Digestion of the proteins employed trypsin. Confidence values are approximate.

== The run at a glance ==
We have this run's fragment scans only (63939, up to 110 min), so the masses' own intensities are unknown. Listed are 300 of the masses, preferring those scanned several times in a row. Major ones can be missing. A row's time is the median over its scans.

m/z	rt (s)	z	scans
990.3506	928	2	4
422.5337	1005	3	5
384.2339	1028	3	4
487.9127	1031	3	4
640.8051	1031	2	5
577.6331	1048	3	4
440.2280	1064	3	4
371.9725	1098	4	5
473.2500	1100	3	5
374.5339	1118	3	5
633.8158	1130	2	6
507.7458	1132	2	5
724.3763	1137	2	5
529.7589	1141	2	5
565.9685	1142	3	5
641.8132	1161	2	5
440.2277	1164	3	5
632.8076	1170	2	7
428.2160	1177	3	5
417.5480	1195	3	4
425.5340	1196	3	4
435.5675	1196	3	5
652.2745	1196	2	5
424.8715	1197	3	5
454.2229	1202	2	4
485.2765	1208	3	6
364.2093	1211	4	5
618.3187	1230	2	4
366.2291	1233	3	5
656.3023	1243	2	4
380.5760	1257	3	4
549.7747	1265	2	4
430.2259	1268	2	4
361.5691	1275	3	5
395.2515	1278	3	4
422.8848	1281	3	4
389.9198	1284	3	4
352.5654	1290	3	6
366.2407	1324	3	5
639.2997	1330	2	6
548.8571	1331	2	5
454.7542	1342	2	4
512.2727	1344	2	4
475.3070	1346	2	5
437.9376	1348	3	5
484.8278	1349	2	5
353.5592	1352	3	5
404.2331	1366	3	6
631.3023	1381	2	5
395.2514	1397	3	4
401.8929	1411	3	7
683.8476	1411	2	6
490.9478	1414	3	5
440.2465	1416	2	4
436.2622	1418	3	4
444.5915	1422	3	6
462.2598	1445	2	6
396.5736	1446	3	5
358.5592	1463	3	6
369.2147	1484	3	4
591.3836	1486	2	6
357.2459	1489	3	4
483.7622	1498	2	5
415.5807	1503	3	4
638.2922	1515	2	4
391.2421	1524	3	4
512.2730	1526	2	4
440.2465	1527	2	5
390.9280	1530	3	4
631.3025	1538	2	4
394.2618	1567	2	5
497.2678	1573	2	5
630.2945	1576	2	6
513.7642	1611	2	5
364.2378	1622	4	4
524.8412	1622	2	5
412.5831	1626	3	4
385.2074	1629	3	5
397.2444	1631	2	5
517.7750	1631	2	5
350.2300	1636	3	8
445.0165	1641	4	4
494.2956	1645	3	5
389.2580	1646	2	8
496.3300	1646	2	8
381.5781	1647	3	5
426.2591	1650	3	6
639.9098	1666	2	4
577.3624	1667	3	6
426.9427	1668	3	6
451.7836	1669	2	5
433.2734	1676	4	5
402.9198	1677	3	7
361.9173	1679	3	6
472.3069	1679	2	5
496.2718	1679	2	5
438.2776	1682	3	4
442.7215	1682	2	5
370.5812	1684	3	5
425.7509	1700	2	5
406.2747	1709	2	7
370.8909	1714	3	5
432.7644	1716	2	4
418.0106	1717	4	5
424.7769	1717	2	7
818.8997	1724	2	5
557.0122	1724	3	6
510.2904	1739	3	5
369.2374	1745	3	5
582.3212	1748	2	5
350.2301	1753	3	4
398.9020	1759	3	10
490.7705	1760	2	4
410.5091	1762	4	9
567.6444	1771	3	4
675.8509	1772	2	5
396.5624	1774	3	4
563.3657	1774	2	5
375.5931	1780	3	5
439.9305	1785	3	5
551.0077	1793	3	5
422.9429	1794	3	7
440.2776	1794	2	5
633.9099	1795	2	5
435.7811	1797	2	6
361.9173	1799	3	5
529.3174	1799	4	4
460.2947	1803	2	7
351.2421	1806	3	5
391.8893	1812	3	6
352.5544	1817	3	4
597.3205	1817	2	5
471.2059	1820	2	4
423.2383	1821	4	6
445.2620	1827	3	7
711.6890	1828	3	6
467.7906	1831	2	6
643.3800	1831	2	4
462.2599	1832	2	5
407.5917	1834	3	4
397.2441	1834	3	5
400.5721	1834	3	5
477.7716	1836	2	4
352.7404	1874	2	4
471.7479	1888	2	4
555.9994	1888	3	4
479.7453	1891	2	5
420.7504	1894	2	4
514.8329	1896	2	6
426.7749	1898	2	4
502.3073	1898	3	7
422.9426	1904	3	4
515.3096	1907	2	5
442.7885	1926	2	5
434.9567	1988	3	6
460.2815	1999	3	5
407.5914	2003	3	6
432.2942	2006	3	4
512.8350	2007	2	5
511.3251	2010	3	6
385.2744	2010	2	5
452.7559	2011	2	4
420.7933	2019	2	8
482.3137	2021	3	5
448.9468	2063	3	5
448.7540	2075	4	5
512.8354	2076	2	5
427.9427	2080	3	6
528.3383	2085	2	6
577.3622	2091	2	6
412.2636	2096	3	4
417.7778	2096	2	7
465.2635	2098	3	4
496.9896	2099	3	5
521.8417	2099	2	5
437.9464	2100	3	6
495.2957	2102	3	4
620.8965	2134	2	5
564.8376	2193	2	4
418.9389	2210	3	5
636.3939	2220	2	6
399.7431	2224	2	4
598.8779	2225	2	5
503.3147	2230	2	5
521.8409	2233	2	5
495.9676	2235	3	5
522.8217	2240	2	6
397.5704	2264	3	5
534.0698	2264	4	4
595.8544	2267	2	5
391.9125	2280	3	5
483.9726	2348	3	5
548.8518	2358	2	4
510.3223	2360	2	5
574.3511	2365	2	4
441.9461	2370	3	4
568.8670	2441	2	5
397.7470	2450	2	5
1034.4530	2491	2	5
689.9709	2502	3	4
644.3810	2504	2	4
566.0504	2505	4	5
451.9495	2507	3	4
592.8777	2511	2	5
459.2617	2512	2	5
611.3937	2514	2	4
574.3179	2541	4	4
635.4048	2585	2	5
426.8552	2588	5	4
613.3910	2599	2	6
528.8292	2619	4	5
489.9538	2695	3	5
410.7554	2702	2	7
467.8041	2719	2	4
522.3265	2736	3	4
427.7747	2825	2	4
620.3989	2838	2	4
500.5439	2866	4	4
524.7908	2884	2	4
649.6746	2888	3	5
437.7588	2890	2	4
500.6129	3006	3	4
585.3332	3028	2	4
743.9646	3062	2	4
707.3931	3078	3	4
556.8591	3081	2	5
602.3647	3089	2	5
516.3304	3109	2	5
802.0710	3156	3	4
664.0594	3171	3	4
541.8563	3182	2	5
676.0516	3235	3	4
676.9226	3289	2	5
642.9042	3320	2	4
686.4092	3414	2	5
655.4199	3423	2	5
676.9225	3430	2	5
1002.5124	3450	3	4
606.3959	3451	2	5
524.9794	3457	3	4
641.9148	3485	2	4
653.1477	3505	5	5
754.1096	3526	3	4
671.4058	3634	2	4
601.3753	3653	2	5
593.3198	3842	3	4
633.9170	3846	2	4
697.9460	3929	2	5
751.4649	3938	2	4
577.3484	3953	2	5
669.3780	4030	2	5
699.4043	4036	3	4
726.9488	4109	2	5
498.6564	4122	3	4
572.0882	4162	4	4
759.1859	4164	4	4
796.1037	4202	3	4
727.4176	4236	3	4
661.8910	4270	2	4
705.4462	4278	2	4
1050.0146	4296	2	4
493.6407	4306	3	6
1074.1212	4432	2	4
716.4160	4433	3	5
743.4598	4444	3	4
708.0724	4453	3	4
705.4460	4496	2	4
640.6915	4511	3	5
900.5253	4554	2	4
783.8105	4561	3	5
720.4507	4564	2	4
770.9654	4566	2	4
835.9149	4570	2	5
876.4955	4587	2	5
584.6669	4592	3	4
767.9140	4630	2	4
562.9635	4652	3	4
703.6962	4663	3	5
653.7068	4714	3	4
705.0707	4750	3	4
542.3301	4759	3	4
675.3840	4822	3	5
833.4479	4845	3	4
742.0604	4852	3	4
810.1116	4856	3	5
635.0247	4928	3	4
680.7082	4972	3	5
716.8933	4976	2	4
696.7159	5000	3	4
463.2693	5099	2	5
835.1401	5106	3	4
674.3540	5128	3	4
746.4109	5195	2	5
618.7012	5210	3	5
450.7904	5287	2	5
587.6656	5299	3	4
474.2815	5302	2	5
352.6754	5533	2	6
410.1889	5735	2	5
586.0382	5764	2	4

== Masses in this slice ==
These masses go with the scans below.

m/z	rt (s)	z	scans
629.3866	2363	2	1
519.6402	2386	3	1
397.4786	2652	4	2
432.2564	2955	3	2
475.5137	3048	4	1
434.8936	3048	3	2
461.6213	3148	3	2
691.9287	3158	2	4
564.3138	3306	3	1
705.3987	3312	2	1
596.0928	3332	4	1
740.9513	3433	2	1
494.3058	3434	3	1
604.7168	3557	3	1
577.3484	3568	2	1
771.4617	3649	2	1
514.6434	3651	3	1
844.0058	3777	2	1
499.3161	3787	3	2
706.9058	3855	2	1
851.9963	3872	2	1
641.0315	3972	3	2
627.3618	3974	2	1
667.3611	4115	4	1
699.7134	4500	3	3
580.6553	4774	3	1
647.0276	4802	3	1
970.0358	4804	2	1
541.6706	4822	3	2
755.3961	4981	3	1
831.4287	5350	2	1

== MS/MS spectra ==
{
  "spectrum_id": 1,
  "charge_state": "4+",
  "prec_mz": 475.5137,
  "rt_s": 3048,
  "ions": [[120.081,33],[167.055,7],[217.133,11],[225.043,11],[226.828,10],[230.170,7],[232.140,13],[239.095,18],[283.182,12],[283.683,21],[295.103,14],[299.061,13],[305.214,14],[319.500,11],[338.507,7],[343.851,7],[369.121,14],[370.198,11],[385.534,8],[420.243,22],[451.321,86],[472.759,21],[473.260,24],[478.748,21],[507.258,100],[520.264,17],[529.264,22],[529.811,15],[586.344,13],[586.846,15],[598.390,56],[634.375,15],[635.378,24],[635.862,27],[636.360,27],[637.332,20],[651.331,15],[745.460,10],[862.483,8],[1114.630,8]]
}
Hits:
- (+304.21)-DEGGRHTPFFK(+304.21) (99%)
Matched peaks: 120.081 imm(F), 305.214 tag ion, 319.500 b6 3+, 385.534 b8 3+, 420.243 b1, 451.321 y1, 478.748 b6 2+, 520.264 b7-H2O 2+, 529.264 b7 2+, 598.390 y2, 651.331 b9 2+, 745.460 y3

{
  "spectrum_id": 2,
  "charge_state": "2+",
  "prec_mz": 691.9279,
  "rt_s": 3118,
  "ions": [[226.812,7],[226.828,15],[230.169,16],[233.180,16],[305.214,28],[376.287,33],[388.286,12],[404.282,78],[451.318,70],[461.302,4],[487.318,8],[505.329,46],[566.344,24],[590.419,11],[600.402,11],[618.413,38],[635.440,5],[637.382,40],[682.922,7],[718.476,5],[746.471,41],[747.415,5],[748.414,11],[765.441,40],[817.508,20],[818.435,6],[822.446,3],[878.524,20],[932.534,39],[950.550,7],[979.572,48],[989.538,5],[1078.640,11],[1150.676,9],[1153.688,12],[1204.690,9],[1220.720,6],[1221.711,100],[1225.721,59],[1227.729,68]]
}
Hits:
- (+304.21)-VTIQADK(+304.21) (99%)
Matched peaks: 305.214 tag ion, 376.287 a1, 404.282 b1, 451.318 y1, 487.318 b2-H2O, 505.329 b2, 566.344 y2, 590.419 a3, 600.402 b3-H2O, 618.413 b3, 637.382 y3, 682.922 precursor-H2O 2+, 718.476 a4, 746.471 b4, 748.414 y4-NH3, 765.441 y4, 817.508 b5, 878.524 y5, 932.534 b6, 979.572 y6

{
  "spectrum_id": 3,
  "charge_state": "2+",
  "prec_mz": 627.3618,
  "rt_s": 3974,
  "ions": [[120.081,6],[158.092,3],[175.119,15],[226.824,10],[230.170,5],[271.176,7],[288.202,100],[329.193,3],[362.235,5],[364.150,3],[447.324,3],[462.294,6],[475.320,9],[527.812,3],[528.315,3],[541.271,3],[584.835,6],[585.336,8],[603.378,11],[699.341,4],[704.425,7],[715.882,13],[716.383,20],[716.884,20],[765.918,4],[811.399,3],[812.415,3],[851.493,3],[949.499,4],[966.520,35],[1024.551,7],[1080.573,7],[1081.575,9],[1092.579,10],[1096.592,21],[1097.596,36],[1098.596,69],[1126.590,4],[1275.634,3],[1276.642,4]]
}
Hits:
- (+304.21)-GLQTFDLR (99%)
Matched peaks: 120.081 imm(F), 158.092 y1-NH3, 175.119 y1, 271.176 y2-NH3, 288.202 y2, 362.235 b1, 364.150 int TFD, 447.324 a2, 475.320 b2, 603.378 b3, 704.425 b4, 851.493 b5, 949.499 b6-NH3, 966.520 b6

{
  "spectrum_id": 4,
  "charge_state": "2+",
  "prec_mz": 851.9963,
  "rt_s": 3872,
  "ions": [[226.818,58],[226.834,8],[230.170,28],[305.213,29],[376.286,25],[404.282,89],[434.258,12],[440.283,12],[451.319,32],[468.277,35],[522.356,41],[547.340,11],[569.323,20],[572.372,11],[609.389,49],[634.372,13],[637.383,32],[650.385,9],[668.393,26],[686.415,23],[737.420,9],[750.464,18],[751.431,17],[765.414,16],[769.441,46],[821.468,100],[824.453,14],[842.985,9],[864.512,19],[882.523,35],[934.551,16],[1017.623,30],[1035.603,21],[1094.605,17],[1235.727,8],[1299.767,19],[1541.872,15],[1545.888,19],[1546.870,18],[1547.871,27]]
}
Hits:
- (+304.21)-YTVTLPDGTK(+304.21) (99%)
Matched peaks: 305.213 tag ion, 440.283 a1, 451.319 y1, 468.277 b1, 569.323 b2, 609.389 y3, 650.385 b3-H2O, 668.393 b3, 751.431 b4-H2O, 769.441 b4, 821.468 y5, 842.985 precursor-H2O 2+, 864.512 b5-H2O, 882.523 b5, 934.551 y6, 1035.603 y7, 1094.605 b7

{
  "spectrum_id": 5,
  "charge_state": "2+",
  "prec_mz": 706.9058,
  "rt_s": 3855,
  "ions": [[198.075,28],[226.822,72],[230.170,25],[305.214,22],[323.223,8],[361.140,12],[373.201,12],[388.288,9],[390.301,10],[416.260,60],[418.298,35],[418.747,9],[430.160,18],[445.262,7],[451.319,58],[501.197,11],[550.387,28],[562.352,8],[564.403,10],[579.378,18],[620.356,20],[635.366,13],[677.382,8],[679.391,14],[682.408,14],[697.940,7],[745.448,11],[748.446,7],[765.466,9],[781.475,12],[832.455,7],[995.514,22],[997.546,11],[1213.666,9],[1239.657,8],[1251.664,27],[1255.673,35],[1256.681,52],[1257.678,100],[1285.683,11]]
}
Hits:
- (+304.21)-LYTVTDQIR (99%)
Matched peaks: 305.214 tag ion, 390.301 a1, 416.260 y3, 418.298 b1, 682.408 b3, 781.475 b4, 832.455 y7, 995.514 y8, 997.546 b6

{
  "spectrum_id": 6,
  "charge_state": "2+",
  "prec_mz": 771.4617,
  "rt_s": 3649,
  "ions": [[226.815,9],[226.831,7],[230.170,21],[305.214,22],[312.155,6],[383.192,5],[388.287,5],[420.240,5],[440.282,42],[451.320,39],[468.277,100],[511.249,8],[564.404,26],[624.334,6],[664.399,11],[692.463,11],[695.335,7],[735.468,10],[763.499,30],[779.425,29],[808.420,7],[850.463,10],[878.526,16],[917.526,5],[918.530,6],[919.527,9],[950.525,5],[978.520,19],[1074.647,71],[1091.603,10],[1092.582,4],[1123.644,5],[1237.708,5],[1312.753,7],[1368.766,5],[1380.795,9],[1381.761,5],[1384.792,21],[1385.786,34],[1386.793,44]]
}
Hits:
- (+304.21)-YPVDAQLK(+304.21) (99%)
Matched peaks: 305.214 tag ion, 312.155 int PVD, 383.192 int PVDA, 440.282 a1, 451.320 y1, 468.277 b1, 511.249 int PVDAQ, 564.404 y2, 624.334 int PVDAQL, 664.399 b3, 692.463 y3, 763.499 y4, 779.425 b4, 850.463 b5, 878.526 y5, 950.525 a6, 978.520 b6, 1074.647 y7, 1091.603 b7
Probably co-isolated: (+304.21)-DGSMIGLNK(+304.21), 2+, precursor 771.94. Ions: 695.335 b4, 735.468 y4, 808.420 b5, 1123.644 y8

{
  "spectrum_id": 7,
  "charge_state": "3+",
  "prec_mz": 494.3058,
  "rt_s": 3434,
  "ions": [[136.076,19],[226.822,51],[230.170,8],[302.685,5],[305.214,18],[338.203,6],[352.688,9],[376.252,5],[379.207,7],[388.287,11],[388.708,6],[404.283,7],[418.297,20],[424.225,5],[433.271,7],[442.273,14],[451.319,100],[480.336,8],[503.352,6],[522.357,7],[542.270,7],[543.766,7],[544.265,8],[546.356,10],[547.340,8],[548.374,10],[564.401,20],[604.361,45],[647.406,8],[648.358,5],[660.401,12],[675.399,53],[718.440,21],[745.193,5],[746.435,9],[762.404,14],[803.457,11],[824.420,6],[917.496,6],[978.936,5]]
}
Hits:
- (+304.21)-LEGAAGNLK(+304.21) (99%)
Matched peaks: 305.214 tag ion, 418.297 b1, 451.319 y1, 547.340 b2, 564.401 y2, 604.361 b3, 647.406 a4, 675.399 b4, 718.440 y4-NH3, 746.435 b5, 803.457 b6, 917.496 b7

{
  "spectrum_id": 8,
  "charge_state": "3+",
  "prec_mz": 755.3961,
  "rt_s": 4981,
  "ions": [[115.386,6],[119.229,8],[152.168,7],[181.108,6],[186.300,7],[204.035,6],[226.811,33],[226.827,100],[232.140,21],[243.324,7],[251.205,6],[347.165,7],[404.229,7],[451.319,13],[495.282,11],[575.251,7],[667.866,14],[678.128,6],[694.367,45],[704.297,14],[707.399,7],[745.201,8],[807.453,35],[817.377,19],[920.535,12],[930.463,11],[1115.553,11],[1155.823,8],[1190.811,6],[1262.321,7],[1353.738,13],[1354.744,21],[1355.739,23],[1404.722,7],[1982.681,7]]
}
Hits:
- (+304.21)-STSNILSAANALIENNN(+0.98)GR (98%)
Matched peaks: 232.140 y2, 347.165 y3, 575.251 y5, 694.367 b4, 704.297 y6, 807.453 b5, 817.377 y7, 920.535 b6, 930.463 y8, 1115.553 y10

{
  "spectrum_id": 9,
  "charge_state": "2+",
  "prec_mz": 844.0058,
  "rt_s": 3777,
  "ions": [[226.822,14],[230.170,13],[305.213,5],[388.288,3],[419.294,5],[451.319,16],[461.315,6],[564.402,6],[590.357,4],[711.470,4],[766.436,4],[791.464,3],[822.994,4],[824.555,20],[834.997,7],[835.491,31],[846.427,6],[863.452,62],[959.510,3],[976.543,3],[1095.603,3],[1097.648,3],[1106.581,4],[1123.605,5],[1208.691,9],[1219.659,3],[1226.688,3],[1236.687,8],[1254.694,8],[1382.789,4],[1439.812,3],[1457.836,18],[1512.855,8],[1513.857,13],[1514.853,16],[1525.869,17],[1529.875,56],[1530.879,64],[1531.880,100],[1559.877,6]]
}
Hits:
- (+304.21)-REGTDLFLK(+304.21) (99%)
Matched peaks: 305.213 tag ion, 451.319 y1, 461.315 b1, 564.402 y2, 590.357 b2, 711.470 y3, 824.555 y4, 834.997 precursor-H2O 2+, 835.491 precursor-NH3 2+, 846.427 b5-NH3, 863.452 b5, 959.510 b6-NH3, 976.543 b6, 1095.603 a7, 1097.648 y7, 1106.581 b7-NH3, 1123.605 b7, 1208.691 y8-H2O, 1219.659 b8-NH3, 1226.688 y8, 1236.687 b8

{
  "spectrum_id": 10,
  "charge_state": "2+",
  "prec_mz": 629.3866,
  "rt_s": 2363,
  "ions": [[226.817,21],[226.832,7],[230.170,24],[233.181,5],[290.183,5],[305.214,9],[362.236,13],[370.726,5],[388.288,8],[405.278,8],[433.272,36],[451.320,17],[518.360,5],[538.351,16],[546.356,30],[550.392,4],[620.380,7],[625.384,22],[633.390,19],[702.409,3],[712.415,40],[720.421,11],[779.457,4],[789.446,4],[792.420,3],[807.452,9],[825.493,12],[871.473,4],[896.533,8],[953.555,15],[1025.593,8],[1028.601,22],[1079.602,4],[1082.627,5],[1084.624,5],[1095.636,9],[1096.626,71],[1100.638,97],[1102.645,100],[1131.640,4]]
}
Hits:
- (+304.21)-GAISSSK(+304.21) (98%)
Matched peaks: 305.214 tag ion, 362.236 b1, 405.278 a2, 433.272 b2, 451.320 y1, 518.360 a3, 538.351 y2, 546.356 b3, 620.380 precursor-H2O 2+, 625.384 y3, 633.390 b4, 702.409 b5-H2O, 712.415 y4, 720.421 b5, 779.457 a6, 789.446 b6-H2O, 807.452 b6, 825.493 y5, 896.533 y6

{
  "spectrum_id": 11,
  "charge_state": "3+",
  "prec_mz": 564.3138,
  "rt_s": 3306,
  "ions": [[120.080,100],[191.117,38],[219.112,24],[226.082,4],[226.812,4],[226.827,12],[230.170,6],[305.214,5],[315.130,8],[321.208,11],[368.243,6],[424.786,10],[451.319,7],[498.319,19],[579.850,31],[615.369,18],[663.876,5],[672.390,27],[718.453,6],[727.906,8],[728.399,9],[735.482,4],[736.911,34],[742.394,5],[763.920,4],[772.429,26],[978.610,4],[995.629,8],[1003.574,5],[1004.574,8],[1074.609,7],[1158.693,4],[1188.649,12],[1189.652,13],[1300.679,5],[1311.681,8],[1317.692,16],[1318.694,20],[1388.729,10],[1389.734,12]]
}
Hits:
- FAENAYFIK(+304.21)QR (99%)
Matched peaks: 120.080 imm(F), 191.117 a2, 219.112 b2, 305.214 tag ion, 315.130 int AEN, 368.243 y3 2+, 424.786 y4 2+, 498.319 y5 2+, 579.850 y6 2+, 615.369 y7 2+, 663.876 y8-NH3 2+, 672.390 y8 2+, 718.453 y3-NH3, 727.906 y9-H2O 2+, 728.399 y9-NH3 2+, 735.482 y3, 736.911 y9 2+, 763.920 y10-NH3 2+, 772.429 y10 2+, 978.610 y5-NH3, 995.629 y5, 1158.693 y6

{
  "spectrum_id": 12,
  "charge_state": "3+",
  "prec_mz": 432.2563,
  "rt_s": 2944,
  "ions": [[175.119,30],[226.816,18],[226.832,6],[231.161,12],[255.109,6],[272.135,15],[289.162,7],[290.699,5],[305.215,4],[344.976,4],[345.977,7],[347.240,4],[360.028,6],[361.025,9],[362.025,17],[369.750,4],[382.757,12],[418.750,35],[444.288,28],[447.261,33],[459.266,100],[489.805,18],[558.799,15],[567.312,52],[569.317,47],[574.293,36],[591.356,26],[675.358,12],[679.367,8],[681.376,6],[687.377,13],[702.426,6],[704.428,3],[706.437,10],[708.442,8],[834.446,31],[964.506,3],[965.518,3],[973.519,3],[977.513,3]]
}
Hits:
- (+304.21)-RFIDGINR (60%)
- (+304.21)-RFIDGLNR (35%)
I/L variants: identical fragment masses.
Matched peaks for the leading candidate: 175.119 y1, 231.161 b1 2+, 272.135 y2-NH3, 289.162 y2, 305.215 tag ion, 418.750 b4 2+, 447.261 b5 2+, 459.266 y4, 574.293 y5, 591.356 b2-NH3, 687.377 y6, 834.446 y7

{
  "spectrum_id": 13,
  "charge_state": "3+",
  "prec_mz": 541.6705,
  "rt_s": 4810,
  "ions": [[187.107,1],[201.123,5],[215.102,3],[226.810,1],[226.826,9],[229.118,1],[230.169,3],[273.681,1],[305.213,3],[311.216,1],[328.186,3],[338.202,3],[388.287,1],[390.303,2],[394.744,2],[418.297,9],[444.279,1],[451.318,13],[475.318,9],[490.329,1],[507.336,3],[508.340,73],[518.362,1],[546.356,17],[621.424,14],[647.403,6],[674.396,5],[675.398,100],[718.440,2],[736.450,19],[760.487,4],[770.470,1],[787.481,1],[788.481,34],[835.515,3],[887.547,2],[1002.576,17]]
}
Hits:
- (+304.21)-LGAEIVDLGK(+304.21) (99%)
Matched peaks: 187.107 int VD-CO, 201.123 int DL-CO, 215.102 int VD, 229.118 int DL, 305.213 tag ion, 311.216 y3 2+, 328.186 int IVD, 390.303 a1, 418.297 b1, 451.318 y1, 475.318 b2, 490.329 y2-H2O, 508.340 y2, 518.362 a3, 546.356 b3, 621.424 y3, 647.403 a4, 675.398 b4, 718.440 y4-H2O, 736.450 y4, 760.487 a5, 770.470 b5-H2O, 788.481 b5, 835.515 y5, 887.547 b6, 1002.576 b7

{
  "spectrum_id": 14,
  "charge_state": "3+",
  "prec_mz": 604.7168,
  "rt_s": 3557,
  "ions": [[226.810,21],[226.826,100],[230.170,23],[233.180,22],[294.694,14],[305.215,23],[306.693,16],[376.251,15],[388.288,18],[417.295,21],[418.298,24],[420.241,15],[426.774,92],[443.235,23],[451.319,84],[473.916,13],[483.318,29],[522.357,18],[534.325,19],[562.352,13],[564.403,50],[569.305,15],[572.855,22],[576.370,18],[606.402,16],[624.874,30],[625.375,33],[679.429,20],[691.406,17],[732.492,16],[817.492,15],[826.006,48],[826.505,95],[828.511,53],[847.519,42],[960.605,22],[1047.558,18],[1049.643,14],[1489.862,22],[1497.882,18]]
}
Hits:
- (+304.21)-K(+304.21)DLPADLK(+304.21) (98%)
Matched peaks: 305.215 tag ion, 426.774 b2 2+, 451.319 y1, 483.318 b3 2+, 564.403 y2, 624.874 b6 2+, 625.375 b6 2+ iso1, 679.429 y3, 847.519 y5, 960.605 y6

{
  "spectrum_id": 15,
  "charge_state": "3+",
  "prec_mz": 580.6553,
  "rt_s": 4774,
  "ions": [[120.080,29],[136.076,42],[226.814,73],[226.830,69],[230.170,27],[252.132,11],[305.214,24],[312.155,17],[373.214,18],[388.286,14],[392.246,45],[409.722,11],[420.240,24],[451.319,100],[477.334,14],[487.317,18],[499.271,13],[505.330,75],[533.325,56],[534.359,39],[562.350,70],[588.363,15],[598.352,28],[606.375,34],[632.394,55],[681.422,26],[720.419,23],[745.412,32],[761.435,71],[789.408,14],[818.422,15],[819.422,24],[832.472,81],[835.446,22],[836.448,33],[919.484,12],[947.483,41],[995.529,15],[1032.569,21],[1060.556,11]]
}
Hits:
- (+304.21)-DIVEAYFM(+15.99)K(+304.21) (99%)
Matched peaks: 120.080 imm(F), 136.076 imm(Y), 305.214 tag ion, 373.214 y3 2+, 392.246 a1, 420.240 b1, 451.319 y1, 505.330 a2, 533.325 b2, 534.359 y2-CH4SO, 598.352 y2, 632.394 b3, 681.422 y3-CH4SO, 745.412 y3, 761.435 b4, 832.472 b5, 995.529 b6

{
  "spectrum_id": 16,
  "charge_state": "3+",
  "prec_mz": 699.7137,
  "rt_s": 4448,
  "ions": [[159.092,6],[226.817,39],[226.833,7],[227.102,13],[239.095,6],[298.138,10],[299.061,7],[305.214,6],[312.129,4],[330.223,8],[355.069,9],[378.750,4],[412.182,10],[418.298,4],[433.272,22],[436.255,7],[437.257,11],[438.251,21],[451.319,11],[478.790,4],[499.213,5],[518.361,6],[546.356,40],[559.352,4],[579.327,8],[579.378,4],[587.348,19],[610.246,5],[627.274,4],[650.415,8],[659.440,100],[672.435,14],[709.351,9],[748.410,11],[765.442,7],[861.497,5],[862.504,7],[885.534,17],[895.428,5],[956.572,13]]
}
Hits:
- (+304.21)-QEM(+15.99)WINPLDAQK(+304.21) (99%)
Matched peaks: 159.092 imm(W), 305.214 tag ion, 433.272 b1, 451.319 y1, 579.378 y2, 650.415 y3, 709.351 b3, 748.410 y4-NH3, 765.442 y4, 861.497 y5-NH3, 895.428 b4

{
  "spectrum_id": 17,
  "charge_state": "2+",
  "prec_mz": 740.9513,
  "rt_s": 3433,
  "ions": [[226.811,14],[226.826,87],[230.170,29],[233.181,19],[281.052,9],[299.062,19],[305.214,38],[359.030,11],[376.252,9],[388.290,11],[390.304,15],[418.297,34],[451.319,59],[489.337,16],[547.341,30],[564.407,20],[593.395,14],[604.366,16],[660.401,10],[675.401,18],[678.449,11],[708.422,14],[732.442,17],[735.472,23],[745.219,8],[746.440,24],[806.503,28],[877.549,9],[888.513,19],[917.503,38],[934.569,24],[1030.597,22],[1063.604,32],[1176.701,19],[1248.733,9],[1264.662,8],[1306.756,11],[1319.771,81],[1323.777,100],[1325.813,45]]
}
The same neutral mass as scan 7, at another charge and at about the same time. The peaks in common include that scan's b1, b2, b3, b4, b5, b7, y1 and y2.
Hits:
- (+304.21)-LEGAAGNLK(+304.21) (99%)
Matched peaks: 305.214 tag ion, 390.304 a1, 418.297 b1, 451.319 y1, 547.341 b2, 564.407 y2, 604.366 b3, 675.401 b4, 678.449 y3, 732.442 precursor-NH3 2+, 735.472 y4, 746.440 b5, 806.503 y5, 877.549 y6, 917.503 b7, 934.569 y7, 1030.597 b8, 1063.604 y8

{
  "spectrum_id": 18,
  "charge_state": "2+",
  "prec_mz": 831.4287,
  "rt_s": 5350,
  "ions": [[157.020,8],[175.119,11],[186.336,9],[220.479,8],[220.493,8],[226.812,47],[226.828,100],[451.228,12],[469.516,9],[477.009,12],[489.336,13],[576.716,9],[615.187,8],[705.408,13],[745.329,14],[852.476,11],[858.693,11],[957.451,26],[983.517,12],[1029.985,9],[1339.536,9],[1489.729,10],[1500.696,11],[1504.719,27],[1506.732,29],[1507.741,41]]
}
Hits:
- (+304.21)-ALTDFMVEFER (99%)
Matched peaks: 175.119 y1, 451.228 y3, 489.336 b2, 705.408 b4, 852.476 b5, 957.451 y7, 983.517 b6

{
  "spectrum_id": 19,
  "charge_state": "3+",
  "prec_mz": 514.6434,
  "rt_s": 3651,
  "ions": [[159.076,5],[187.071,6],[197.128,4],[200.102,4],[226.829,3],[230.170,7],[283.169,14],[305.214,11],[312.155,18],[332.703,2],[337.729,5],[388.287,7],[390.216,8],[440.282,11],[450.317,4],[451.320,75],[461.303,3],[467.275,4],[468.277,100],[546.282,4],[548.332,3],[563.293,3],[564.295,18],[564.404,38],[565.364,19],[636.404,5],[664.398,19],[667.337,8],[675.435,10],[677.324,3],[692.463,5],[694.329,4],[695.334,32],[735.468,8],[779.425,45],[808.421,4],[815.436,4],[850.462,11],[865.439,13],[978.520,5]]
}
Same neutral mass as scan 6, at another charge and at about the same time. Shared peaks include that scan's b1, b3, b4, b5, b6, y1, y2 and y3.
Hits:
- (+304.21)-YPVDAQLK(+304.21) (99%)
Matched peaks: 159.076 int DA-CO, 187.071 int DA, 197.128 int PV, 200.102 int AQ, 305.214 tag ion, 312.155 int PVD, 440.282 a1, 451.320 y1, 468.277 b1, 564.404 y2, 636.404 a3, 664.398 b3, 675.435 y3-NH3, 692.463 y3, 779.425 b4, 850.462 b5, 978.520 b6
Probably co-isolated: (+304.21)-DGSMIGLNK(+304.21), 3+, precursor 514.97. Ions: 564.295 b3, 565.364 y2, 695.334 b4, 735.468 y4, 808.421 b5, 865.439 b6

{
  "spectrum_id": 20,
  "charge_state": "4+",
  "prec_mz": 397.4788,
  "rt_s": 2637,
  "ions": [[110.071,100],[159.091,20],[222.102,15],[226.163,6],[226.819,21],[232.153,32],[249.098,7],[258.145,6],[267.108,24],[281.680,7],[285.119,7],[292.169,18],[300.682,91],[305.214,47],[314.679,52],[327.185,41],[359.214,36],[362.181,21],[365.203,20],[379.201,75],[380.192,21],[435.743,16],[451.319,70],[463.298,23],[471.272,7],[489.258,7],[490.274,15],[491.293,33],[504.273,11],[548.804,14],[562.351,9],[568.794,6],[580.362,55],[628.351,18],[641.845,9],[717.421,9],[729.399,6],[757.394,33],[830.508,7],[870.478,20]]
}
Hits:
- (+304.21)-WHELHEK(+304.21) (99%)
Matched peaks: 110.071 imm(H), 159.091 imm(W), 226.163 y1 2+, 249.098 int HE-H2O, 267.108 int HE, 281.680 y2-H2O 2+, 305.214 tag ion, 314.679 b2 2+, 359.214 y3 2+, 362.181 int HEL-H2O, 379.201 b3 2+, 380.192 int HEL, 435.743 b4 2+, 451.319 y1, 463.298 a1, 471.272 y5-H2O 2+, 491.293 b1, 504.273 b5 2+, 548.804 y6 2+, 562.351 y2-H2O, 568.794 b6 2+, 580.362 y2, 628.351 b2, 717.421 y3, 729.399 a3, 757.394 b3, 830.508 y4, 870.478 b4

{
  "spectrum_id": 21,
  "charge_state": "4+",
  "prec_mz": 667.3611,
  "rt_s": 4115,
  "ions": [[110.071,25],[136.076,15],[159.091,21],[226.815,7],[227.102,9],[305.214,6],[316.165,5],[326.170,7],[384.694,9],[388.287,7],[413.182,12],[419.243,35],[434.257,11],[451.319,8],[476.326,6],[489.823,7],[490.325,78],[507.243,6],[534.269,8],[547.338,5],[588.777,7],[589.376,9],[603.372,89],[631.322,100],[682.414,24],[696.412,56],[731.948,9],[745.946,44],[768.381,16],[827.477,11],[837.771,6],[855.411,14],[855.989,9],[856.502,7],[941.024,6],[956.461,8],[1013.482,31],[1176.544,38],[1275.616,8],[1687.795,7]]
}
Hits:
- (+304.21)-ELK(+304.21)PEWVYGTSHPDIMR (99%)
Matched peaks: 110.071 imm(H), 136.076 imm(Y), 159.091 imm(W), 227.102 int PE, 305.214 tag ion, 316.165 y5 2+, 326.170 int PDI, 384.694 y6 2+, 413.182 int PEW, 419.243 y3, 434.257 b1, 490.325 b3 2+, 507.243 y9 2+, 534.269 y4, 547.338 b2, 588.777 y10 2+, 603.372 b5 2+, 631.322 y5, 696.412 b6 2+, 745.946 b7 2+, 768.381 y6, 827.477 b8 2+, 855.411 y7, 855.989 b9 2+, 941.024 b11-H2O 2+, 956.461 y8, 1013.482 y9, 1176.544 y10, 1275.616 y11, 1687.795 y14

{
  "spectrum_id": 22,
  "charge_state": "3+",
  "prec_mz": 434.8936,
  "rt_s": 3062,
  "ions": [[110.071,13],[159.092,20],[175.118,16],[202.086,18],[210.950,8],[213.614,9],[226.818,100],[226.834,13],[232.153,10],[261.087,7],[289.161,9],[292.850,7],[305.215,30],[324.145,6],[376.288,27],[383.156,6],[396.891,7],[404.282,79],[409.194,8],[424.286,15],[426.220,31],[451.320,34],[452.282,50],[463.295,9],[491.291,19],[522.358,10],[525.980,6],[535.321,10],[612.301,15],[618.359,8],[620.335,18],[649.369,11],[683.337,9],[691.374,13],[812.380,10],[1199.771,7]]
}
Hits:
- (+304.21)-WEAWHNR (99%)
Matched peaks: 110.071 imm(H), 159.092 imm(W), 175.118 y1, 213.614 y3 2+, 289.161 y2, 305.215 tag ion, 409.194 y3-NH3, 426.220 y3, 463.295 a1, 491.291 b1, 612.301 y4, 620.335 b2, 683.337 y5, 691.374 b3, 812.380 y6

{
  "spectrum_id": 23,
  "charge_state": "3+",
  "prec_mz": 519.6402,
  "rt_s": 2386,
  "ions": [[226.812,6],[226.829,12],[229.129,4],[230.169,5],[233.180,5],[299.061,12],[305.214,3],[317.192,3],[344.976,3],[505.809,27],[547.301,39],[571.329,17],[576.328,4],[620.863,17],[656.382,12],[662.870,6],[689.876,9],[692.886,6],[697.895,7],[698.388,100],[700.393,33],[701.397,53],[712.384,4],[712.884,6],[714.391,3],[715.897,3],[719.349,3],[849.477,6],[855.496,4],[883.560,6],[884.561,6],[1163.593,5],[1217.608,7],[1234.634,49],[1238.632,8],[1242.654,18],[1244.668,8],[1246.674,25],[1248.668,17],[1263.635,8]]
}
Hits:
- (+304.21)-TK(+304.21)GDMVAAR (99%)
Matched peaks: 229.129 y2-NH3, 305.214 tag ion, 317.192 y3, 505.809 b4 2+, 547.301 y5, 571.329 b5 2+, 576.328 y8 2+, 620.863 b6 2+, 656.382 b7 2+, 719.349 y7

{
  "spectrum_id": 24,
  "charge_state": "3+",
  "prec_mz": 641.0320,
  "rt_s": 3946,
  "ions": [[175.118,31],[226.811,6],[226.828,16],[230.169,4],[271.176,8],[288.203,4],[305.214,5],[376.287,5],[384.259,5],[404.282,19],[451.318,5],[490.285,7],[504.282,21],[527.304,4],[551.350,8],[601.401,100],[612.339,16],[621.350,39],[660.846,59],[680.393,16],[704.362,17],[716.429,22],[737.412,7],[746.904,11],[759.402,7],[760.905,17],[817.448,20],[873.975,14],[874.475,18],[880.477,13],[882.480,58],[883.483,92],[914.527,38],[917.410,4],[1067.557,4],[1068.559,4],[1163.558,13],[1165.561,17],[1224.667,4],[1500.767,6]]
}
Hits:
- (+304.21)-VFEGNRPTN(+0.98)SILLR (99%)
Matched peaks: 175.118 y1, 271.176 y2-NH3, 288.203 y2, 305.214 tag ion, 376.287 a1, 384.259 y3-NH3, 404.282 b1, 504.282 b6 2+, 527.304 y9-NH3 2+, 551.350 b2, 601.401 y5, 612.339 y11-H2O 2+, 621.350 y11 2+, 660.846 b9 2+, 680.393 b3, 704.362 b10 2+, 716.429 y6, 737.412 b4, 759.402 y13 2+, 760.905 b11 2+, 817.448 b12 2+, 914.527 y8, 1224.667 y11-NH3, 1500.767 y13-NH3

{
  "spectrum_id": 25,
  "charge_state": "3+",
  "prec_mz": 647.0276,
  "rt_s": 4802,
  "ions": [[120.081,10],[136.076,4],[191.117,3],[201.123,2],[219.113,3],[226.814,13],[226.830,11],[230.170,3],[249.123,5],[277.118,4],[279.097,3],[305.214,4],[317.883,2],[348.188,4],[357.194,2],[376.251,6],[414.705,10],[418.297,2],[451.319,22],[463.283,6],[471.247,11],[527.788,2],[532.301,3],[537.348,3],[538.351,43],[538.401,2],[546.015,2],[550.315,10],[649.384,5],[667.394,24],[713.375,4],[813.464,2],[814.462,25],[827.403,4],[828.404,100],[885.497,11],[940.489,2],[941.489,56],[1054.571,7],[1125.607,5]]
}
Hits:
- (+304.21)-ASSYDLLAFESK(+304.21) (99%)
Matched peaks: 120.081 imm(F), 136.076 imm(Y), 191.117 int AF-CO, 219.113 int AF, 249.123 int FE-CO, 277.118 int FE, 279.097 int YD, 305.214 tag ion, 376.251 b1, 451.319 y1, 463.283 b2, 532.301 b3-H2O, 538.351 y2, 550.315 b3, 649.384 y3-H2O, 667.394 y3, 713.375 b4, 814.462 y4, 828.404 b5, 885.497 y5, 941.489 b6, 1054.571 b7, 1125.607 b8

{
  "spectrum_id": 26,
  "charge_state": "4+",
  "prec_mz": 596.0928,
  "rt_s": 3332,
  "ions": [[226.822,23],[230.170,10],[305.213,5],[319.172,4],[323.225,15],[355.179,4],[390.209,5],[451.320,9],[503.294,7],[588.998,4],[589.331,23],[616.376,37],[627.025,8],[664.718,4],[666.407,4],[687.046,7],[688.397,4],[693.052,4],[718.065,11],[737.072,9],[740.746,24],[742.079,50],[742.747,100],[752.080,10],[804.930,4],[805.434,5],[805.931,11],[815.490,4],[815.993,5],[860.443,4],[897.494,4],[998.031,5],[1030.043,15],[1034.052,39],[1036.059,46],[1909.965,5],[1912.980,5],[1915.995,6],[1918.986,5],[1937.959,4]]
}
Hits: none found

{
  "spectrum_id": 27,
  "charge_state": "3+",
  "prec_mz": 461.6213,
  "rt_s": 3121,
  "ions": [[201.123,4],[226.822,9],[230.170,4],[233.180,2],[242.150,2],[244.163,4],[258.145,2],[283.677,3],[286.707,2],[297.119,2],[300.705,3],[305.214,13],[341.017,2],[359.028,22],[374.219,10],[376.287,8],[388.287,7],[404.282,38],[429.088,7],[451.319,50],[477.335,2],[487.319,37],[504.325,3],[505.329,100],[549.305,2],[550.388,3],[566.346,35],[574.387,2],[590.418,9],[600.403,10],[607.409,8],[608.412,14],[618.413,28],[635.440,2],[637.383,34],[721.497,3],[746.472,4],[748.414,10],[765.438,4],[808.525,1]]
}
Same neutral mass as scan 2, at another charge and at about the same time. Recurring here: scan 2's b1, b2, b3, b4, y1, y2, y3 and y4.
Hits:
- (+304.21)-VTIQADK(+304.21) (99%)
Matched peaks: 242.150 int IQ, 283.677 y2 2+, 305.214 tag ion, 374.219 y4-H2O 2+, 376.287 a1, 404.282 b1, 451.319 y1, 477.335 a2, 487.319 b2-H2O, 505.329 b2, 566.346 y2, 590.418 a3, 600.403 b3-H2O, 618.413 b3, 637.383 y3, 746.472 b4, 748.414 y4-NH3, 765.438 y4

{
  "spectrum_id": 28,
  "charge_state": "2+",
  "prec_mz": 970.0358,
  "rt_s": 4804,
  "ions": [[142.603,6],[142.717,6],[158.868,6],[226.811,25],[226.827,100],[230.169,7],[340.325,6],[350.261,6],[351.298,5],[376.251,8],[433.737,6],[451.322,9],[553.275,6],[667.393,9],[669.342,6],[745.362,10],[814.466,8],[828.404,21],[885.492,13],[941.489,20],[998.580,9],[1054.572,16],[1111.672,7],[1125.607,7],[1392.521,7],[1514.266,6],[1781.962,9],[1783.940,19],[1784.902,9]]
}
Same neutral mass as scan 25, at another charge and at about the same time. The peaks in common include that scan's b5, b6, b7, b8, y1, y3, y4 and y5.
Hits:
- (+304.21)-ASSYDLLAFESK(+304.21) (99%)
Matched peaks: 376.251 b1, 451.322 y1, 667.393 y3, 814.466 y4, 828.404 b5, 885.492 y5, 941.489 b6, 998.580 y6, 1054.572 b7, 1111.672 y7, 1125.607 b8

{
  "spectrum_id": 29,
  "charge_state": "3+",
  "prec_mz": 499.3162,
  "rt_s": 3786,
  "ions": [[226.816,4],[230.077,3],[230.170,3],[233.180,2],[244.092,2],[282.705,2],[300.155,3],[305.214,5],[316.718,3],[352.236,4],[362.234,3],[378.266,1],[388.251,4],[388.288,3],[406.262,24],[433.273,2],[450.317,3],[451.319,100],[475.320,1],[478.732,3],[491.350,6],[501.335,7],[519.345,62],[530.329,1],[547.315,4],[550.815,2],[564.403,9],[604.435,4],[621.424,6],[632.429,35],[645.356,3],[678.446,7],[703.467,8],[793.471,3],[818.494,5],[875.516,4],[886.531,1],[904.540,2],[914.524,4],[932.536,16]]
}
Hits:
- (+304.21)-TIIADGGIK(+304.21) (99%)
Matched peaks: 230.077 int DGG, 244.092 int ADG, 282.705 y2 2+, 300.155 int IAD, 305.214 tag ion, 378.266 a1, 406.262 b1, 451.319 y1, 491.350 a2, 501.335 b2-H2O, 519.345 b2, 564.403 y2, 604.435 a3, 621.424 y3, 632.429 b3, 678.446 y4, 703.467 b4, 793.471 y5, 818.494 b5, 875.516 b6, 904.540 a7, 914.524 b7-H2O, 932.536 b7

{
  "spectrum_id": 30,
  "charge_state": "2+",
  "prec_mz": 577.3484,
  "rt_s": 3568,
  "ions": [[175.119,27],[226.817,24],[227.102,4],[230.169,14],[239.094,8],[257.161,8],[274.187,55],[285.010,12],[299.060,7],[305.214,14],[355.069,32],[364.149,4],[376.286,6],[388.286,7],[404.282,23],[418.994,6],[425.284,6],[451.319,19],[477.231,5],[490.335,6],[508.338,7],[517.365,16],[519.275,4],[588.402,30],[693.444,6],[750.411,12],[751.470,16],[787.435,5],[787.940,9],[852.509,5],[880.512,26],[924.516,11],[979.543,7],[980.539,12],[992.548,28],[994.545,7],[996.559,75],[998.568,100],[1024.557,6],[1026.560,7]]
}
Hits:
- (+304.21)-VLAYEVR (50%)
- (+304.21)-VIAYEVR (50%)
I/L variants: identical fragment masses.
Matched peaks for the leading candidate: 175.119 y1, 257.161 y2-NH3, 274.187 y2, 305.214 tag ion, 364.149 int AYE, 376.286 a1, 404.282 b1, 477.231 int LAYE, 517.365 b2, 588.402 b3, 750.411 y6, 751.470 b4, 852.509 a5, 880.512 b5

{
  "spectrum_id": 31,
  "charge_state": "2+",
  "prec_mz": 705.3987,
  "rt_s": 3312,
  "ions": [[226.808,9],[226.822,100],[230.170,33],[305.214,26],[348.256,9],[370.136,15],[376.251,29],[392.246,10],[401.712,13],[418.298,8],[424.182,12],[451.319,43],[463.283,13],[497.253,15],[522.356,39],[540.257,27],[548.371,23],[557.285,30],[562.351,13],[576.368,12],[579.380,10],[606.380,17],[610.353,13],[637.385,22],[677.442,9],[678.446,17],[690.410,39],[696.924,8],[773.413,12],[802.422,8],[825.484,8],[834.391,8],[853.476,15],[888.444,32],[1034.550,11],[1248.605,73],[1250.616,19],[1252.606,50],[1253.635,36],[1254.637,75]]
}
Hits:
- (+304.21)-AFSYN(+0.98)AK(+304.21) (95%)
Matched peaks: 305.214 tag ion, 348.256 a1, 376.251 b1, 451.319 y1, 522.356 y2, 610.353 b3, 637.385 y3, 773.413 b4, 888.444 b5, 1034.550 y6

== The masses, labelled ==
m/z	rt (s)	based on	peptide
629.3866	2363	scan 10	(+304.21)-GAISSSK(+304.21)
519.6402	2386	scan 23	(+304.21)-TK(+304.21)GDMVAAR
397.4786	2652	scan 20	(+304.21)-WHELHEK(+304.21)
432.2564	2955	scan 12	(+304.21)-RFIDGINR (I or L uncertain)
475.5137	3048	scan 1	(+304.21)-DEGGRHTPFFK(+304.21)
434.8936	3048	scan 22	(+304.21)-WEAWHNR
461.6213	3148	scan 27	(+304.21)-VTIQADK(+304.21)
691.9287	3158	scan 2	(+304.21)-VTIQADK(+304.21)
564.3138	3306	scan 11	FAENAYFIK(+304.21)QR
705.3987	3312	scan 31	(+304.21)-AFSYN(+0.98)AK(+304.21)
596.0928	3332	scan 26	unassigned
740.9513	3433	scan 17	(+304.21)-LEGAAGNLK(+304.21)
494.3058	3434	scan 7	(+304.21)-LEGAAGNLK(+304.21)
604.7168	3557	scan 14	(+304.21)-K(+304.21)DLPADLK(+304.21)
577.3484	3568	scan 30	(+304.21)-VLAYEVR (I or L uncertain)
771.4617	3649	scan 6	(+304.21)-YPVDAQLK(+304.21)
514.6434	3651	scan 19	(+304.21)-YPVDAQLK(+304.21)
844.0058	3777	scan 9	(+304.21)-REGTDLFLK(+304.21)
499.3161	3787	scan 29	(+304.21)-TIIADGGIK(+304.21)
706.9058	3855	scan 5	(+304.21)-LYTVTDQIR
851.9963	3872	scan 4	(+304.21)-YTVTLPDGTK(+304.21)
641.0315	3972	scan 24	(+304.21)-VFEGNRPTN(+0.98)SILLR
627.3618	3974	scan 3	(+304.21)-GLQTFDLR
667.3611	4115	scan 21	(+304.21)-ELK(+304.21)PEWVYGTSHPDIMR
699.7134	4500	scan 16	(+304.21)-QEM(+15.99)WINPLDAQK(+304.21)
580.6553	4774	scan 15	(+304.21)-DIVEAYFM(+15.99)K(+304.21)
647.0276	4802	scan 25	(+304.21)-ASSYDLLAFESK(+304.21)
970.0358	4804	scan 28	(+304.21)-ASSYDLLAFESK(+304.21)
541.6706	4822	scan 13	(+304.21)-LGAEIVDLGK(+304.21)
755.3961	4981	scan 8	(+304.21)-STSNILSAANALIENNN(+0.98)GR
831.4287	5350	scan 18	(+304.21)-ALTDFMVEFER